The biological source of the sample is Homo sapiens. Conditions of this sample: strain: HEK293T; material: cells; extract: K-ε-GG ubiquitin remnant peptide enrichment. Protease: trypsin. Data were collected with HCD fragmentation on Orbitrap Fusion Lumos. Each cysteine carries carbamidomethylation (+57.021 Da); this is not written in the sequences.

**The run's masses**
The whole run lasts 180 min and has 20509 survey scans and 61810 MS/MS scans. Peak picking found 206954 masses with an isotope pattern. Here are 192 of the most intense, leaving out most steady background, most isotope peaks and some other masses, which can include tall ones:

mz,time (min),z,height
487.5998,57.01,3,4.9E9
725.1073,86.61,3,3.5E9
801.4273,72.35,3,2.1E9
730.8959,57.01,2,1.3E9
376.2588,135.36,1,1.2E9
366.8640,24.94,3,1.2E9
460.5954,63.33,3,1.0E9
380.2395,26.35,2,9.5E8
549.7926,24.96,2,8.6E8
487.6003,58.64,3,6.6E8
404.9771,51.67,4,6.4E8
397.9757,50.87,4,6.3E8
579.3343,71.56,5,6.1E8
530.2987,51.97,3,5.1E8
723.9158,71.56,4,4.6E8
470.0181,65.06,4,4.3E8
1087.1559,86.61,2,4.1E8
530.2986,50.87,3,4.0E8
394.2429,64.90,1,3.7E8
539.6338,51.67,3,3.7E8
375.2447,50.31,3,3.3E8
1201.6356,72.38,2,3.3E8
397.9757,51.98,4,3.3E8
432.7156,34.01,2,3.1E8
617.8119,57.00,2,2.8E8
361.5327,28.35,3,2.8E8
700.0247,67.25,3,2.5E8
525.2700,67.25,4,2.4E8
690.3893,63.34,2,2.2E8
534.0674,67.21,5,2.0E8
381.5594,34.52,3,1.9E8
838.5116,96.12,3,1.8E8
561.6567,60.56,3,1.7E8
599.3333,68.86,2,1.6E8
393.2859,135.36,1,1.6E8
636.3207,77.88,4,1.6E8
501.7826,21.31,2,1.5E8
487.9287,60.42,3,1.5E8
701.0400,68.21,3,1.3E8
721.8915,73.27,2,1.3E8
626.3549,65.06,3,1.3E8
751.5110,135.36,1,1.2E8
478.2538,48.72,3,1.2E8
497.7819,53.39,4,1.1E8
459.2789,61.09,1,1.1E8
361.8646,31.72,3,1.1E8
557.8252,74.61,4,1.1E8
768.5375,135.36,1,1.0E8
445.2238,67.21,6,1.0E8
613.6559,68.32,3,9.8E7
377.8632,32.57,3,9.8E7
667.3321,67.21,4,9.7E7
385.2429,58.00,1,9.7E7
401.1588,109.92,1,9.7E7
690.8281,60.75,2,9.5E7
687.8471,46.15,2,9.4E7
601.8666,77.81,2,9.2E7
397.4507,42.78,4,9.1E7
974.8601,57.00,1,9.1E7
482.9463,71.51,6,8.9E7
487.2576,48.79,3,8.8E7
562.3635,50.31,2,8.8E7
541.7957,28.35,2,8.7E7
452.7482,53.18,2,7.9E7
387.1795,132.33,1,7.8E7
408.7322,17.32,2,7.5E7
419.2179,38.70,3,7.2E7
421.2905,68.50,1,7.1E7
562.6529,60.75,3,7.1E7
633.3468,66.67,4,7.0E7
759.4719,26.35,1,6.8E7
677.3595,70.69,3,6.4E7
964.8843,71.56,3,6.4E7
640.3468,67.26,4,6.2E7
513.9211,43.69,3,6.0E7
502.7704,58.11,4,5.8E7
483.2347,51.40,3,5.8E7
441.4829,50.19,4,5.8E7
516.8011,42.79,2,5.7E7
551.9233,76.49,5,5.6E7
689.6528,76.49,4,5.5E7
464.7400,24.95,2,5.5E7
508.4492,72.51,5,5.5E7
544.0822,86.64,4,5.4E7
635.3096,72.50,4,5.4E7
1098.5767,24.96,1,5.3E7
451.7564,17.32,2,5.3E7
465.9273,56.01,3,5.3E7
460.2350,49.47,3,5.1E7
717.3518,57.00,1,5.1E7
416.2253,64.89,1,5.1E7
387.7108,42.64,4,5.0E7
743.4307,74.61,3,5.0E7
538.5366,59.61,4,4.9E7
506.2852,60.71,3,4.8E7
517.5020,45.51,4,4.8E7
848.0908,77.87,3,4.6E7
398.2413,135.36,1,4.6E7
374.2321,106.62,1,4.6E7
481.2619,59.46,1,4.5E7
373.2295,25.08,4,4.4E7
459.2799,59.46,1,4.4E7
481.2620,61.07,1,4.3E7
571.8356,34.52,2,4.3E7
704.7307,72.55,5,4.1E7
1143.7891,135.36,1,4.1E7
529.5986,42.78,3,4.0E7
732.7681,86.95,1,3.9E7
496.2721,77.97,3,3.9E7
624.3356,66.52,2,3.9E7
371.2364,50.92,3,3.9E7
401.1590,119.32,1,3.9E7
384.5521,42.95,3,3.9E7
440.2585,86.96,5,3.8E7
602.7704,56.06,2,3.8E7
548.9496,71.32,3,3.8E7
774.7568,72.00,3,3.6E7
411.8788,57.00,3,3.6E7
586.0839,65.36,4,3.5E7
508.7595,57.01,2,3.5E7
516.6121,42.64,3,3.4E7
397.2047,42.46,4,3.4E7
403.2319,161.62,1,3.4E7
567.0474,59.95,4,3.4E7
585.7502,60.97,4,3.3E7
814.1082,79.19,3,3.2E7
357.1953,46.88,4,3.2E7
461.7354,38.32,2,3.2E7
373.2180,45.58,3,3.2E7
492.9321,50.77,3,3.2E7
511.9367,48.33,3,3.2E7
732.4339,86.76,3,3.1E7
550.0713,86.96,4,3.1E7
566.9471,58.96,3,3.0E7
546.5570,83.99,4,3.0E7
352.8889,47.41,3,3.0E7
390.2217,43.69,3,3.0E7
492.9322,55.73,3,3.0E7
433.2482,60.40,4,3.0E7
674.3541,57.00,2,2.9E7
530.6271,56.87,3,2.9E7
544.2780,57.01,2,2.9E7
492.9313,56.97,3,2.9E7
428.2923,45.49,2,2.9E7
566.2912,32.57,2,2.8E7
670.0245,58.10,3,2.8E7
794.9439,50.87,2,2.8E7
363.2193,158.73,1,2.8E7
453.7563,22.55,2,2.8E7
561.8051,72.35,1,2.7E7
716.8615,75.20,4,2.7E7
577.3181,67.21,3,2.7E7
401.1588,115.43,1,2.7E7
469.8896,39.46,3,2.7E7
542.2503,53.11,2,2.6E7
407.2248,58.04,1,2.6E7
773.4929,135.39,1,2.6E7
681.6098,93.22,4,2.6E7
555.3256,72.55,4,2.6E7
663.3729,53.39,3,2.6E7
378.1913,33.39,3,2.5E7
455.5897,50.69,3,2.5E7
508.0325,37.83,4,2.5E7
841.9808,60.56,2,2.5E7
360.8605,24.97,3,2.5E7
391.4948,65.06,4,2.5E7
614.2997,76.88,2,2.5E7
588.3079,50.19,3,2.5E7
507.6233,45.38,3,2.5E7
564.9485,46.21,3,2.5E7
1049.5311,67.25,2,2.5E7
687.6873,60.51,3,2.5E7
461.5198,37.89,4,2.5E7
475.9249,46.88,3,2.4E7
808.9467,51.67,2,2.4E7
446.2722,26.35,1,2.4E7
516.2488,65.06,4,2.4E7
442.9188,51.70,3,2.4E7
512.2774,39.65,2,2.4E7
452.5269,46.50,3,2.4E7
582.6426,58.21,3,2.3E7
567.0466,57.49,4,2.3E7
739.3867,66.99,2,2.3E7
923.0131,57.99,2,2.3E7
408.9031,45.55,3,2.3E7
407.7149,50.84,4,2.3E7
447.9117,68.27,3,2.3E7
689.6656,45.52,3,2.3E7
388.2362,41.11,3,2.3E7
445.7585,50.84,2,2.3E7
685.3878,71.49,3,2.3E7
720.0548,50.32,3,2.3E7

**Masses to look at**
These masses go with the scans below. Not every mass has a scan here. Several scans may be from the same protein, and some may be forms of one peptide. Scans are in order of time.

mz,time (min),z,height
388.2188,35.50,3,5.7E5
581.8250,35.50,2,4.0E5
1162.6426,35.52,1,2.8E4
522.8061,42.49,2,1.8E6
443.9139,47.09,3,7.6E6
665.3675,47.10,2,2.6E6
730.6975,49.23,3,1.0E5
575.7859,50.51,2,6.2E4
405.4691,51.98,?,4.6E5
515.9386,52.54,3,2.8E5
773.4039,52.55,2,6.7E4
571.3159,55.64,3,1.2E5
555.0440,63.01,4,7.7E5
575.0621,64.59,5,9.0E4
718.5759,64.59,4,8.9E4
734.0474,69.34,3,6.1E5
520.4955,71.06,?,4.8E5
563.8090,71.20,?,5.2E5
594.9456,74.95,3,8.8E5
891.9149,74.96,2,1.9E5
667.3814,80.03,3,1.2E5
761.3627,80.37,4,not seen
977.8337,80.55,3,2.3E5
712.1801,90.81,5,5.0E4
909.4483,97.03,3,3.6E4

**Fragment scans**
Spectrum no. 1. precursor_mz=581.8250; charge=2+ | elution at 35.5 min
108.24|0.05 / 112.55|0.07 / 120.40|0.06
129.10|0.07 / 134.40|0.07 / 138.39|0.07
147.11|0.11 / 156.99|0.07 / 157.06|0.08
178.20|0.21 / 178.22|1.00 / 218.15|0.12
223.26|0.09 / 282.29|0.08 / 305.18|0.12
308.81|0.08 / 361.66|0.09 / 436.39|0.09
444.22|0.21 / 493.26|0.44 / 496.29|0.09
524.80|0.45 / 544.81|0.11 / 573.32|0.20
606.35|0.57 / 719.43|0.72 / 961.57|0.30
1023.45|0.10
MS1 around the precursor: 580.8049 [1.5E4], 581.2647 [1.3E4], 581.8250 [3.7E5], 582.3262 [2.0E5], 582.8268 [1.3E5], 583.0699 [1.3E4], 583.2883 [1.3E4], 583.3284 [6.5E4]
Top candidate: NSK[+114.0429]LLSTSAK
Probability: 99%
Annotated peaks:
129.10 → y1-H2O
147.11 → y1
218.15 → y2
305.18 → y3
444.22 → b3
493.26 → y5
524.80 → y9++
573.32 → parent-NH3++
606.35 → y6
719.43 → y7
961.57 → y8

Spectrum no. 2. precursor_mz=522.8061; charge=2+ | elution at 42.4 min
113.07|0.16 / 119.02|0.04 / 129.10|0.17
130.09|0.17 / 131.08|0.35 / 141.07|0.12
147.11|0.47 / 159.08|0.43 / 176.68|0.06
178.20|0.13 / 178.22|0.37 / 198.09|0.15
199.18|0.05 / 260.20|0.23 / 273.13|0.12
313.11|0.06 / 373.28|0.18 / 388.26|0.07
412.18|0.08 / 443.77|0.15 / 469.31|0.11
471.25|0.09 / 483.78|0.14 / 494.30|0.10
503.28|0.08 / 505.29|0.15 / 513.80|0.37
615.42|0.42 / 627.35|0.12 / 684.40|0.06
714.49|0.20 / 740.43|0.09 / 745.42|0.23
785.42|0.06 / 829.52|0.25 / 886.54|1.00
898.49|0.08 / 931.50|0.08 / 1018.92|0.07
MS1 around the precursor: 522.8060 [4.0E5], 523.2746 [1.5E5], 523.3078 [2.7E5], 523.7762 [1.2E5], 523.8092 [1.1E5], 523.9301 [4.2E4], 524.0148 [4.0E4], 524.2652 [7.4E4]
Top candidate: GTGDVK[+114.0429]LLK
Probability: 99%
Annotated peaks:
129.10 → y1-H2O
130.09 → y1-NH3
131.08 → a2
141.07 → b2-H2O
147.11 → y1
159.08 → b2
198.09 → b3-H2O
260.20 → y2
313.11 → b4-H2O
373.28 → y3
412.18 → b5-H2O
443.77 → y7++
469.31 → internal K[+114.0429]LL
494.30 → y8++
513.80 → parent-H2O++
615.42 → y4
714.49 → y5
785.42 → b7
829.52 → y6
886.54 → y7
898.49 → b8

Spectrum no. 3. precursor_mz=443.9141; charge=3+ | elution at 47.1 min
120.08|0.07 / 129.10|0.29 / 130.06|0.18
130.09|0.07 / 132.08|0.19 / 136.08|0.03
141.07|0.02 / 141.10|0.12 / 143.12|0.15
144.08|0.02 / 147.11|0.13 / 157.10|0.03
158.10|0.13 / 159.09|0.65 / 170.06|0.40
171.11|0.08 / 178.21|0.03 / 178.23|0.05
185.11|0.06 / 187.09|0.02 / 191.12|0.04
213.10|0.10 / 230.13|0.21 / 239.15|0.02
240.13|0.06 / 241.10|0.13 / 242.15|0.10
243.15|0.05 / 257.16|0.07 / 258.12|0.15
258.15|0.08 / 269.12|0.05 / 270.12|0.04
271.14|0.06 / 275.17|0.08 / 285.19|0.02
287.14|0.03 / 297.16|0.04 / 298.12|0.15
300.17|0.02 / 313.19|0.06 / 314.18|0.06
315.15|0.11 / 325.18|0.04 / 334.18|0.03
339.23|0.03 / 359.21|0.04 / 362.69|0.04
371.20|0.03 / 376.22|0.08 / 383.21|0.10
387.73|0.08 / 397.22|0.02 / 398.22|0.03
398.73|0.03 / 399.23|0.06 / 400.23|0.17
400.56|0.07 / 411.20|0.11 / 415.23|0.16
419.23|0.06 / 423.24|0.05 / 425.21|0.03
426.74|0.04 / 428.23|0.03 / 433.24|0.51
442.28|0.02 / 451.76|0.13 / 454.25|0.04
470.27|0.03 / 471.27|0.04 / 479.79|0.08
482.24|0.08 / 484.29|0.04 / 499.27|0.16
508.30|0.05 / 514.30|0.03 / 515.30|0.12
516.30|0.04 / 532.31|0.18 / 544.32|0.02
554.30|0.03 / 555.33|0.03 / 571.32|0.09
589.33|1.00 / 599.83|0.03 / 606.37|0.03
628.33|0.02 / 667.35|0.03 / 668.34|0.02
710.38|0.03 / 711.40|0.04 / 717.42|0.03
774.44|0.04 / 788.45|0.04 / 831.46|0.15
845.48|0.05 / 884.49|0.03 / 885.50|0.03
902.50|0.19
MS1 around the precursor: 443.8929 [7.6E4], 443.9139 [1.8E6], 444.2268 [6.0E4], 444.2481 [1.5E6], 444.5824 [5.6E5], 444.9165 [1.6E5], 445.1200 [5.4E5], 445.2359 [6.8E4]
Top candidate: WAGIAK[+114.0429]GVGTQK
Probability: 99%
Annotated peaks:
129.10 → y1-H2O
130.09 → y1-NH3
143.12 → internal GI-CO
147.11 → y1
157.10 → internal GV
159.09 → immonium W
171.11 → internal GI
230.13 → a2
242.15 → internal AGI
257.16 → y2-H2O
258.12 → b2
258.15 → y2-NH3
269.12 → internal GTQ-H2O
275.17 → y2
287.14 → internal GTQ
300.17 → internal K[+114.0429]G
313.19 → internal AGIA
314.18 → internal AK[+114.0429]
315.15 → b3
362.69 → b6-NH3++
371.20 → b6++
376.22 → y3
399.23 → internal K[+114.0429]GV
415.23 → y4-H2O
428.23 → b4
433.24 → y4
451.76 → y8++
470.27 → internal AK[+114.0429]GV
471.27 → a5
484.29 → internal GIAK[+114.0429]
499.27 → b5
508.30 → y9++
514.30 → y5-H2O
532.31 → y5
571.32 → y6-H2O
589.33 → y6
831.46 → y7
884.49 → y8-H2O
885.50 → y8-H2O iso1
902.50 → y8

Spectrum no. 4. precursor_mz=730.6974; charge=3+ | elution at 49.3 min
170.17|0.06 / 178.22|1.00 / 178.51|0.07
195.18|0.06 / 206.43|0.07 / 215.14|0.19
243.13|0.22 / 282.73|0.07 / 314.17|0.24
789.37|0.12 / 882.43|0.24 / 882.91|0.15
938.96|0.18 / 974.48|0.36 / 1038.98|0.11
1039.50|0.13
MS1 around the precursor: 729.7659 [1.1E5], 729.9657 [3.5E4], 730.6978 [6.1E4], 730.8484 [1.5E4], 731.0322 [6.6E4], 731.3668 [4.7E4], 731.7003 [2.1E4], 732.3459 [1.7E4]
Top candidate: LEALSVKEETKEDAEEK[+114.0429]Q
Probability: 35%
Also possible: LEALSVK[+114.0429]EETKEDAEEKQ (30%); LEALSVKEETK[+114.0429]EDAEEKQ (25%)
Positional isomers that this scan does not fully resolve.
Annotated peaks for the first candidate:
215.14 → a2
243.13 → b2
314.17 → b3
789.37 → y12++
882.43 → y14++
938.96 → y15++
974.48 → y16++

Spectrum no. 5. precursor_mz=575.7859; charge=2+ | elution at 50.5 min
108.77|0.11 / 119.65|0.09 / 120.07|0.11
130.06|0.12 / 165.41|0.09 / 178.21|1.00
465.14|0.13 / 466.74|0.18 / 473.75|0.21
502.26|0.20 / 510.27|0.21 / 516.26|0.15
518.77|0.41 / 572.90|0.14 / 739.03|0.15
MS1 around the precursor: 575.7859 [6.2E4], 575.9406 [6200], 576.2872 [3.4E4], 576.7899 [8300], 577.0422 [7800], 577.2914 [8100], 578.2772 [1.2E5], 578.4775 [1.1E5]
Top candidate: [-17.0265]-QWTK[+114.0429]RYAT
Probability: 90%
Annotated peaks:
120.07 → y1
510.27 → y4
516.26 → b7++

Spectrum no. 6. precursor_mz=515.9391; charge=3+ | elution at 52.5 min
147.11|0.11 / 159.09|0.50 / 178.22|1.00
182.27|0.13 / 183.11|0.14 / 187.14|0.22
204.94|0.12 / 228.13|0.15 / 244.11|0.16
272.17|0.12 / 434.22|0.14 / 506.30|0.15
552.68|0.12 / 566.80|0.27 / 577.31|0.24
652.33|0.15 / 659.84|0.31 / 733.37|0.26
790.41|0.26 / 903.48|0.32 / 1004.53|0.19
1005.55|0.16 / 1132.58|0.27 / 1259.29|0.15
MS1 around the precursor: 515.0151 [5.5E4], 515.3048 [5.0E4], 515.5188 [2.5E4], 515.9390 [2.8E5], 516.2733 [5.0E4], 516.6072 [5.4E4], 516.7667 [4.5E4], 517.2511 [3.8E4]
Top candidate: GAVWGATLNK[+114.0429]DATK
Probability: 99%
Annotated peaks:
147.11 → y1
159.09 → immonium W
228.13 → b3
244.11 → internal WG
434.22 → y4
566.80 → y10++
659.84 → y11++
790.41 → y6
903.48 → y7
1004.53 → y8
1132.58 → y10

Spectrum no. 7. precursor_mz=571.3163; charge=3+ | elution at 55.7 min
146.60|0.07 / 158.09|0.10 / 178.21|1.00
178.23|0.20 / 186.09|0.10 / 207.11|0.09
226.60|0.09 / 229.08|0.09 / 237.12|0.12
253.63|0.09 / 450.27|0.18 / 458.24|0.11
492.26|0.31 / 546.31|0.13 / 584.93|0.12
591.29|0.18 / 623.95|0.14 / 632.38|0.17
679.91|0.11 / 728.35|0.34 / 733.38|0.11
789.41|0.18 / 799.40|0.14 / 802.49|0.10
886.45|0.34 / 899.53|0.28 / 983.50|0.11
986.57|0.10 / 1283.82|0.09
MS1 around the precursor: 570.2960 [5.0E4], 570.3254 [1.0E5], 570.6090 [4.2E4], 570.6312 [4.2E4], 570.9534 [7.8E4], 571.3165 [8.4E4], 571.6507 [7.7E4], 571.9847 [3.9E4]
Top candidate: NAEAVLQSPGLSGK[+114.0429]VK
Probability: 75%
Also possible: NAEAVLQSPGLSGKVK[+114.0429] (10%)
Positional isomers that this scan does not fully resolve.
Annotated peaks for the first candidate:
158.09 → a2
186.09 → b2
450.27 → y8++
632.38 → y5
802.49 → y7
899.53 → y8
986.57 → y9

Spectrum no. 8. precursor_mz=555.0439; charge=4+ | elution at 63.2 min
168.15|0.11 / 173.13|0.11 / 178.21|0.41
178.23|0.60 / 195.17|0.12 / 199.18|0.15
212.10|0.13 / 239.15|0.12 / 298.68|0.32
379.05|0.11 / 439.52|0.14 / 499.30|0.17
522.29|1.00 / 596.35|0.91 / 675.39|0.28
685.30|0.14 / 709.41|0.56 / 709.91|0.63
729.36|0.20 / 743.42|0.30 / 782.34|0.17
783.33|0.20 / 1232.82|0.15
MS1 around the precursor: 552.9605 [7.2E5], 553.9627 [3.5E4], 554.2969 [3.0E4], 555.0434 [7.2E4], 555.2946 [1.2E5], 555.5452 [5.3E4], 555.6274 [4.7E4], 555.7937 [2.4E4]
Top candidate: QK[+114.0429]ENADPRPPVQFPNLPR
Probability: 60%
Also possible: none of these (40%)
Annotated peaks:
212.10 → internal PN
298.68 → y5++
499.30 → y4
596.35 → y5
675.39 → internal PRPPVQ
709.41 → y12++
709.91 → y12++ iso1
729.36 → b12-NH3++
743.42 → y6
782.34 → b6-H2O
783.33 → b6-NH3

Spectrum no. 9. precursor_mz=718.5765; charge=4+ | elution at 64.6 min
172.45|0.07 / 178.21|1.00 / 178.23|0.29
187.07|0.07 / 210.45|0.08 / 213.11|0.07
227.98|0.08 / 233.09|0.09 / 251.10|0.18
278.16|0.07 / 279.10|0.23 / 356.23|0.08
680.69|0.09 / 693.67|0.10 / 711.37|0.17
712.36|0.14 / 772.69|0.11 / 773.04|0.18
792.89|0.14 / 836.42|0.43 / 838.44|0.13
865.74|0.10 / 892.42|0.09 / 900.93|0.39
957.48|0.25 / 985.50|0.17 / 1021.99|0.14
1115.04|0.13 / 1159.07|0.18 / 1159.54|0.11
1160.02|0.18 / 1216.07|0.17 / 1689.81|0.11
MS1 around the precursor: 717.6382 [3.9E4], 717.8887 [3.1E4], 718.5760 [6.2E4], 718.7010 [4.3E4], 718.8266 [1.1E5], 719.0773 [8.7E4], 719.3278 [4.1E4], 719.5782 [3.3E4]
Top candidate: YDYNSGEELESYK[+114.0429]GHFGPIHCVR
Probability: 99%
Annotated peaks:
187.07 → internal GE
251.10 → a2
279.10 → b2
711.37 → y11++
772.69 → y19+++
792.89 → y12++
836.42 → y13++
838.44 → y7
892.42 → y14-NH3++
900.93 → y14++
957.48 → y15++
985.50 → y8
1021.99 → y16++
1115.04 → y18++

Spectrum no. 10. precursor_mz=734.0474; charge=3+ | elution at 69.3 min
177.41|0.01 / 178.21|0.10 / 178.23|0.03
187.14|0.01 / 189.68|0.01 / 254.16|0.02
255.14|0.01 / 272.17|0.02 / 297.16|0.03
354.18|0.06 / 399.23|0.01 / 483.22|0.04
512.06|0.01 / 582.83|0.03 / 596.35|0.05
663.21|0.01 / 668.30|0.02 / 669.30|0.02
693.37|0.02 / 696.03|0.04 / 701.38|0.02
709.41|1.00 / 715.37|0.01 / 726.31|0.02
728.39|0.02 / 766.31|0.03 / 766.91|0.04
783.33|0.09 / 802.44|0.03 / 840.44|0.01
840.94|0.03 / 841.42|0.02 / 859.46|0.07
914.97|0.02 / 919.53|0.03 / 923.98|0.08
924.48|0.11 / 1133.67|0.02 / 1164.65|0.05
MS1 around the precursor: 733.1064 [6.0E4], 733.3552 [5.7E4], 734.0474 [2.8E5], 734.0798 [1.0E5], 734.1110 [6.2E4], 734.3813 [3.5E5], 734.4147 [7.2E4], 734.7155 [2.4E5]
Top candidate: [-17.0265]-QK[+114.0429]ENADPRPPVQFPNLPR
Probability: 90%
Annotated peaks:
254.16 → y2-H2O
255.14 → y2-NH3
272.17 → y2
354.18 → b2
483.22 → b3
582.83 → y10++
596.35 → y5
668.30 → b5
709.41 → y12++
766.31 → b6-NH3
766.91 → y13++
783.33 → b6
802.44 → y14++
859.46 → y15++
914.97 → y16-H2O++
923.98 → y16++
924.48 → y16++ iso1
1164.65 → y10

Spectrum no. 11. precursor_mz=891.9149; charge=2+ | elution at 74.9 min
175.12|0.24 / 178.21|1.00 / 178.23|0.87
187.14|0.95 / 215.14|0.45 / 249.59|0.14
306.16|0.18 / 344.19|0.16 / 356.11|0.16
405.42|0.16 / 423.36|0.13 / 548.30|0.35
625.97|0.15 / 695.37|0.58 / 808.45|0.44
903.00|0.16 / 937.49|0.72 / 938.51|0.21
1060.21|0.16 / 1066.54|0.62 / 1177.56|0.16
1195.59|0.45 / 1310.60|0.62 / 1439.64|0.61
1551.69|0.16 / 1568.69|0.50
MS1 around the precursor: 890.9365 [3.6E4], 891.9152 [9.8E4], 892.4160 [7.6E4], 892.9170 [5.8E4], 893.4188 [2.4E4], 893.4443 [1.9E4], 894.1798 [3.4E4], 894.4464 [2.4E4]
Top candidate: TLEEDEEELFK[+114.0429]MR
Probability: 99%
Annotated peaks:
175.12 → y1
187.14 → a2
215.14 → b2
306.16 → y2
344.19 → b3
548.30 → y3
695.37 → y4
808.45 → y5
937.49 → y6
1066.54 → y7
1177.56 → y8-H2O
1195.59 → y8
1310.60 → y9
1439.64 → y10
1551.69 → y11-NH3
1568.69 → y11

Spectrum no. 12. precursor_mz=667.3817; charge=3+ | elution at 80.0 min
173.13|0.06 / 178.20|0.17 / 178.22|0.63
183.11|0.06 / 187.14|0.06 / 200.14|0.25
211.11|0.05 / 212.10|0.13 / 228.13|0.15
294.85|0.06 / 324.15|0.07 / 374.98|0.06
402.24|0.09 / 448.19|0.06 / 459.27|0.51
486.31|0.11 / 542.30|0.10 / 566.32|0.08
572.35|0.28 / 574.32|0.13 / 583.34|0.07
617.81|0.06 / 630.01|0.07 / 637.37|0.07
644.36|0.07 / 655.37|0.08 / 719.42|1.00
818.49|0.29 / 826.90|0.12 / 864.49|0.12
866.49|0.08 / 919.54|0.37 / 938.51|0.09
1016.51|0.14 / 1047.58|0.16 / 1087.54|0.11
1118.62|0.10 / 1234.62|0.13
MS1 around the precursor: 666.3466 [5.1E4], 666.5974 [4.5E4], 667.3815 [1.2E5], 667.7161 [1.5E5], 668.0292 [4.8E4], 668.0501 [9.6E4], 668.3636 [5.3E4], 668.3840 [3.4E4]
Top candidate: QVLK[+114.0429]EGIAQTVFLGLNR
Probability: 99%
Annotated peaks:
200.14 → a2
211.11 → b2-NH3
228.13 → b2
402.24 → y3
459.27 → y4
566.32 → b4-NH3
572.35 → y5
719.42 → y6
818.49 → y7
864.49 → b7-H2O
919.54 → y8
1047.58 → y9
1118.62 → y10

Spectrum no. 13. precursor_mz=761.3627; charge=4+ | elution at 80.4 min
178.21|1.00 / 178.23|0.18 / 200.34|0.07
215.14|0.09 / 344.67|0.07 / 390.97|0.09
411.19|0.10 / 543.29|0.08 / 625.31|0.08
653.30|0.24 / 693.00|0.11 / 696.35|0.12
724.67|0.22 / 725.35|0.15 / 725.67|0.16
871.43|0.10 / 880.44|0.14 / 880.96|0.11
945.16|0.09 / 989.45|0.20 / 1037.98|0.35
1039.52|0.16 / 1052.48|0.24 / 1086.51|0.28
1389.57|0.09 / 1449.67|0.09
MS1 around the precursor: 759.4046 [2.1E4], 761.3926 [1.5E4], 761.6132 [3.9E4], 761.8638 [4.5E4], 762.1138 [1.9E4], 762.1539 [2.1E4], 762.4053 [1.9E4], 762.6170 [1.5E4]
Top candidate: ELADITLDPPPNCSAGPK[+114.0429]GDNIYEWR
Probability: 90%
Annotated peaks:
215.14 → a2
411.19 → b4-H2O
625.31 → b6-H2O
653.30 → y4
696.35 → y10++
724.67 → y18+++
871.43 → b8
880.44 → y6
989.45 → y16++
1037.98 → y17++
1052.48 → y8
1086.51 → y18++

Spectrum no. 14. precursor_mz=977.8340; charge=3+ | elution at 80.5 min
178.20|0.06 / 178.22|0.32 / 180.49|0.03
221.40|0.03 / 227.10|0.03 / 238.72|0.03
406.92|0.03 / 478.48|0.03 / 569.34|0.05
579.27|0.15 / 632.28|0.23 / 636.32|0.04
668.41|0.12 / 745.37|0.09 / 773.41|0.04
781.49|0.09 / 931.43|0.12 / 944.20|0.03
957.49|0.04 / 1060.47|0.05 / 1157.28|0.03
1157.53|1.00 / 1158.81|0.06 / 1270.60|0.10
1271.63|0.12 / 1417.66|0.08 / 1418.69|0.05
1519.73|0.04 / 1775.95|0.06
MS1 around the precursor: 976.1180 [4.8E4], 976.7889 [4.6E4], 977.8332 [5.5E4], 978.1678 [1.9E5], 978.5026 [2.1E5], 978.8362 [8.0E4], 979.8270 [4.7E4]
Top candidate: K[+114.0429]NVLVIGTTGSQTTFLPEGELPECAR
Probability: 90%
Annotated peaks:
569.34 → b4
579.27 → y10++
632.28 → y5
668.41 → b5
745.37 → y6
781.49 → b6
931.43 → y8
1060.47 → y9
1157.53 → y10
1270.60 → y11
1417.66 → y12

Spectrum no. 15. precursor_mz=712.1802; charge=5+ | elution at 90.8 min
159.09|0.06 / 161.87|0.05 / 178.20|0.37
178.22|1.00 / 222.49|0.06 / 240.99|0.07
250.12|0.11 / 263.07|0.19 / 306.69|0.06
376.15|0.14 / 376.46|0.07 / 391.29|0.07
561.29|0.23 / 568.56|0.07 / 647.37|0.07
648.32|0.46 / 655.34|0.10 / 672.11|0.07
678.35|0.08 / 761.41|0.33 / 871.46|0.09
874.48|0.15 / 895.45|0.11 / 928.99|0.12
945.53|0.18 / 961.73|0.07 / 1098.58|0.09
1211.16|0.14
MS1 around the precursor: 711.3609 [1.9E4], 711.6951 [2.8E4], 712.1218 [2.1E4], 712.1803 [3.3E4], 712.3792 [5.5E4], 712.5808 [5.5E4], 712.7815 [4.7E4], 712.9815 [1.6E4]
Top candidate: DM[+15.9949]LLANPHELSLLK[+114.0429]ERNPPLAEALLSGDLEK
Probability: 60%
Also possible: none of these (40%)
Annotated peaks:
263.07 → b2
376.15 → b3
561.29 → y5
648.32 → y6
761.41 → y7
871.46 → b22+++
874.48 → y8
945.53 → y9

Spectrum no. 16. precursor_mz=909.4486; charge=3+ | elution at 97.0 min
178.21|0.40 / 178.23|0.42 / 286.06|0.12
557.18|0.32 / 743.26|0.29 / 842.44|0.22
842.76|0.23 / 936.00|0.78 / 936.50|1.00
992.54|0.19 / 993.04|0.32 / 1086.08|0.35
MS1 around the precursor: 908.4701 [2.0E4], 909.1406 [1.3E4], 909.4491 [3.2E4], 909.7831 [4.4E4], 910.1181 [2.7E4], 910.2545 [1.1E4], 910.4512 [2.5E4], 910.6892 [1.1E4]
Top candidate: [-17.0265]-QGDTGDWIGTFLGHKGAVWGATLNK[+114.0429]
Probability: 30%
Also possible: [-17.0265]-QGDTGDWIGTFLGHK[+114.0429]GAVWGATLNK (30%); none of these (40%)
Positional isomers that this scan does not fully resolve.
Annotated peaks for the first candidate:
557.18 → b6
743.26 → b7
936.00 → y17++
936.50 → y17++ iso1
992.54 → y18++
993.04 → y18++ iso1

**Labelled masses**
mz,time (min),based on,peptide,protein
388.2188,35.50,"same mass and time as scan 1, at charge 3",NSK[+114.0429]LLSTSAK,UBE2E1
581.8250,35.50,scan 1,NSK[+114.0429]LLSTSAK,UBE2E1
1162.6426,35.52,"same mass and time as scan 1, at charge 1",NSK[+114.0429]LLSTSAK,UBE2E1
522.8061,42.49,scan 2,GTGDVK[+114.0429]LLK,RANBP1
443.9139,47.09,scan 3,WAGIAK[+114.0429]GVGTQK,DDI2
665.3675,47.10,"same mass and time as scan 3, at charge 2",WAGIAK[+114.0429]GVGTQK,DDI2
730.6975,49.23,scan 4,LEALSVKEETKEDAEEK[+114.0429]Q (site uncertain),RANBP1
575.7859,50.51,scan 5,[-17.0265]-QWTK[+114.0429]RYAT,UBE2E1 (or a close relative)
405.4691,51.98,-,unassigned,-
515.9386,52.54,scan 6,GAVWGATLNK[+114.0429]DATK,STRAP
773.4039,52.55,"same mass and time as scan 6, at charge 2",GAVWGATLNK[+114.0429]DATK,STRAP
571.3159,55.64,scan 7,NAEAVLQSPGLSGK[+114.0429]VK (site uncertain),FLII
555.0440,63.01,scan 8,QK[+114.0429]ENADPRPPVQFPNLPR (uncertain),"DDI2, if the peptide is right"
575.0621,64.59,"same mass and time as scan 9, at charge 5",YDYNSGEELESYK[+114.0429]GHFGPIHCVR,STRAP
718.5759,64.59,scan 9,YDYNSGEELESYK[+114.0429]GHFGPIHCVR,STRAP
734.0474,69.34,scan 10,[-17.0265]-QK[+114.0429]ENADPRPPVQFPNLPR,DDI2
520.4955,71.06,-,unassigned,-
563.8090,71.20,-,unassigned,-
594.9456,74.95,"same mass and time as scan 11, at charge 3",TLEEDEEELFK[+114.0429]MR,RANBP1
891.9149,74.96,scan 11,TLEEDEEELFK[+114.0429]MR,RANBP1
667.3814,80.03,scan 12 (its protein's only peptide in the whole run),QVLK[+114.0429]EGIAQTVFLGLNR,GSS (rests on one peptide)
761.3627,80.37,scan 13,ELADITLDPPPNCSAGPK[+114.0429]GDNIYEWR,UBE2E1
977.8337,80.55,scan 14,K[+114.0429]NVLVIGTTGSQTTFLPEGELPECAR,DDI2
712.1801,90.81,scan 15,DM[+15.9949]LLANPHELSLLK[+114.0429]ERNPPLAEALLSGDLEK (uncertain),"DDI2, if the peptide is right"
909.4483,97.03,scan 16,[-17.0265]-QGDTGDWIGTFLGHKGAVWGATLNK[+114.0429] (only a guess),"STRAP, if the peptide is right"

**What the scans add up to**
- Scans 1, 5 and 13: 3 peptides of Ubiquitin-conjugating enzyme E2 E1 (UBE2E1, P51965). These scans cover residues 41-50, 55-80 and 186-193 of its 193 residues. 1 of the peptides could also come from a close relative.
- Scans 2, 4 and 11: 3 peptides of Ran-specific GTPase-activating protein (RANBP1, P43487). These scans cover residues 40-52, 71-79 and 184-201 of its 201 residues.
- Scans 3, 10 and 14: 3 peptides of Protein DDI1 homolog 2 (DDI2, Q5TDH0). These scans cover residues 76-93, 278-289 and 338-363 of its 399 residues. Scans 8 and 15 may belong here too.
- Scans 6 and 9: 2 peptides of Serine-threonine kinase receptor-associated protein (STRAP, Q9Y3F4). These scans cover residues 60-73 and 250-272 of its 350 residues. Scan 16 may belong here too.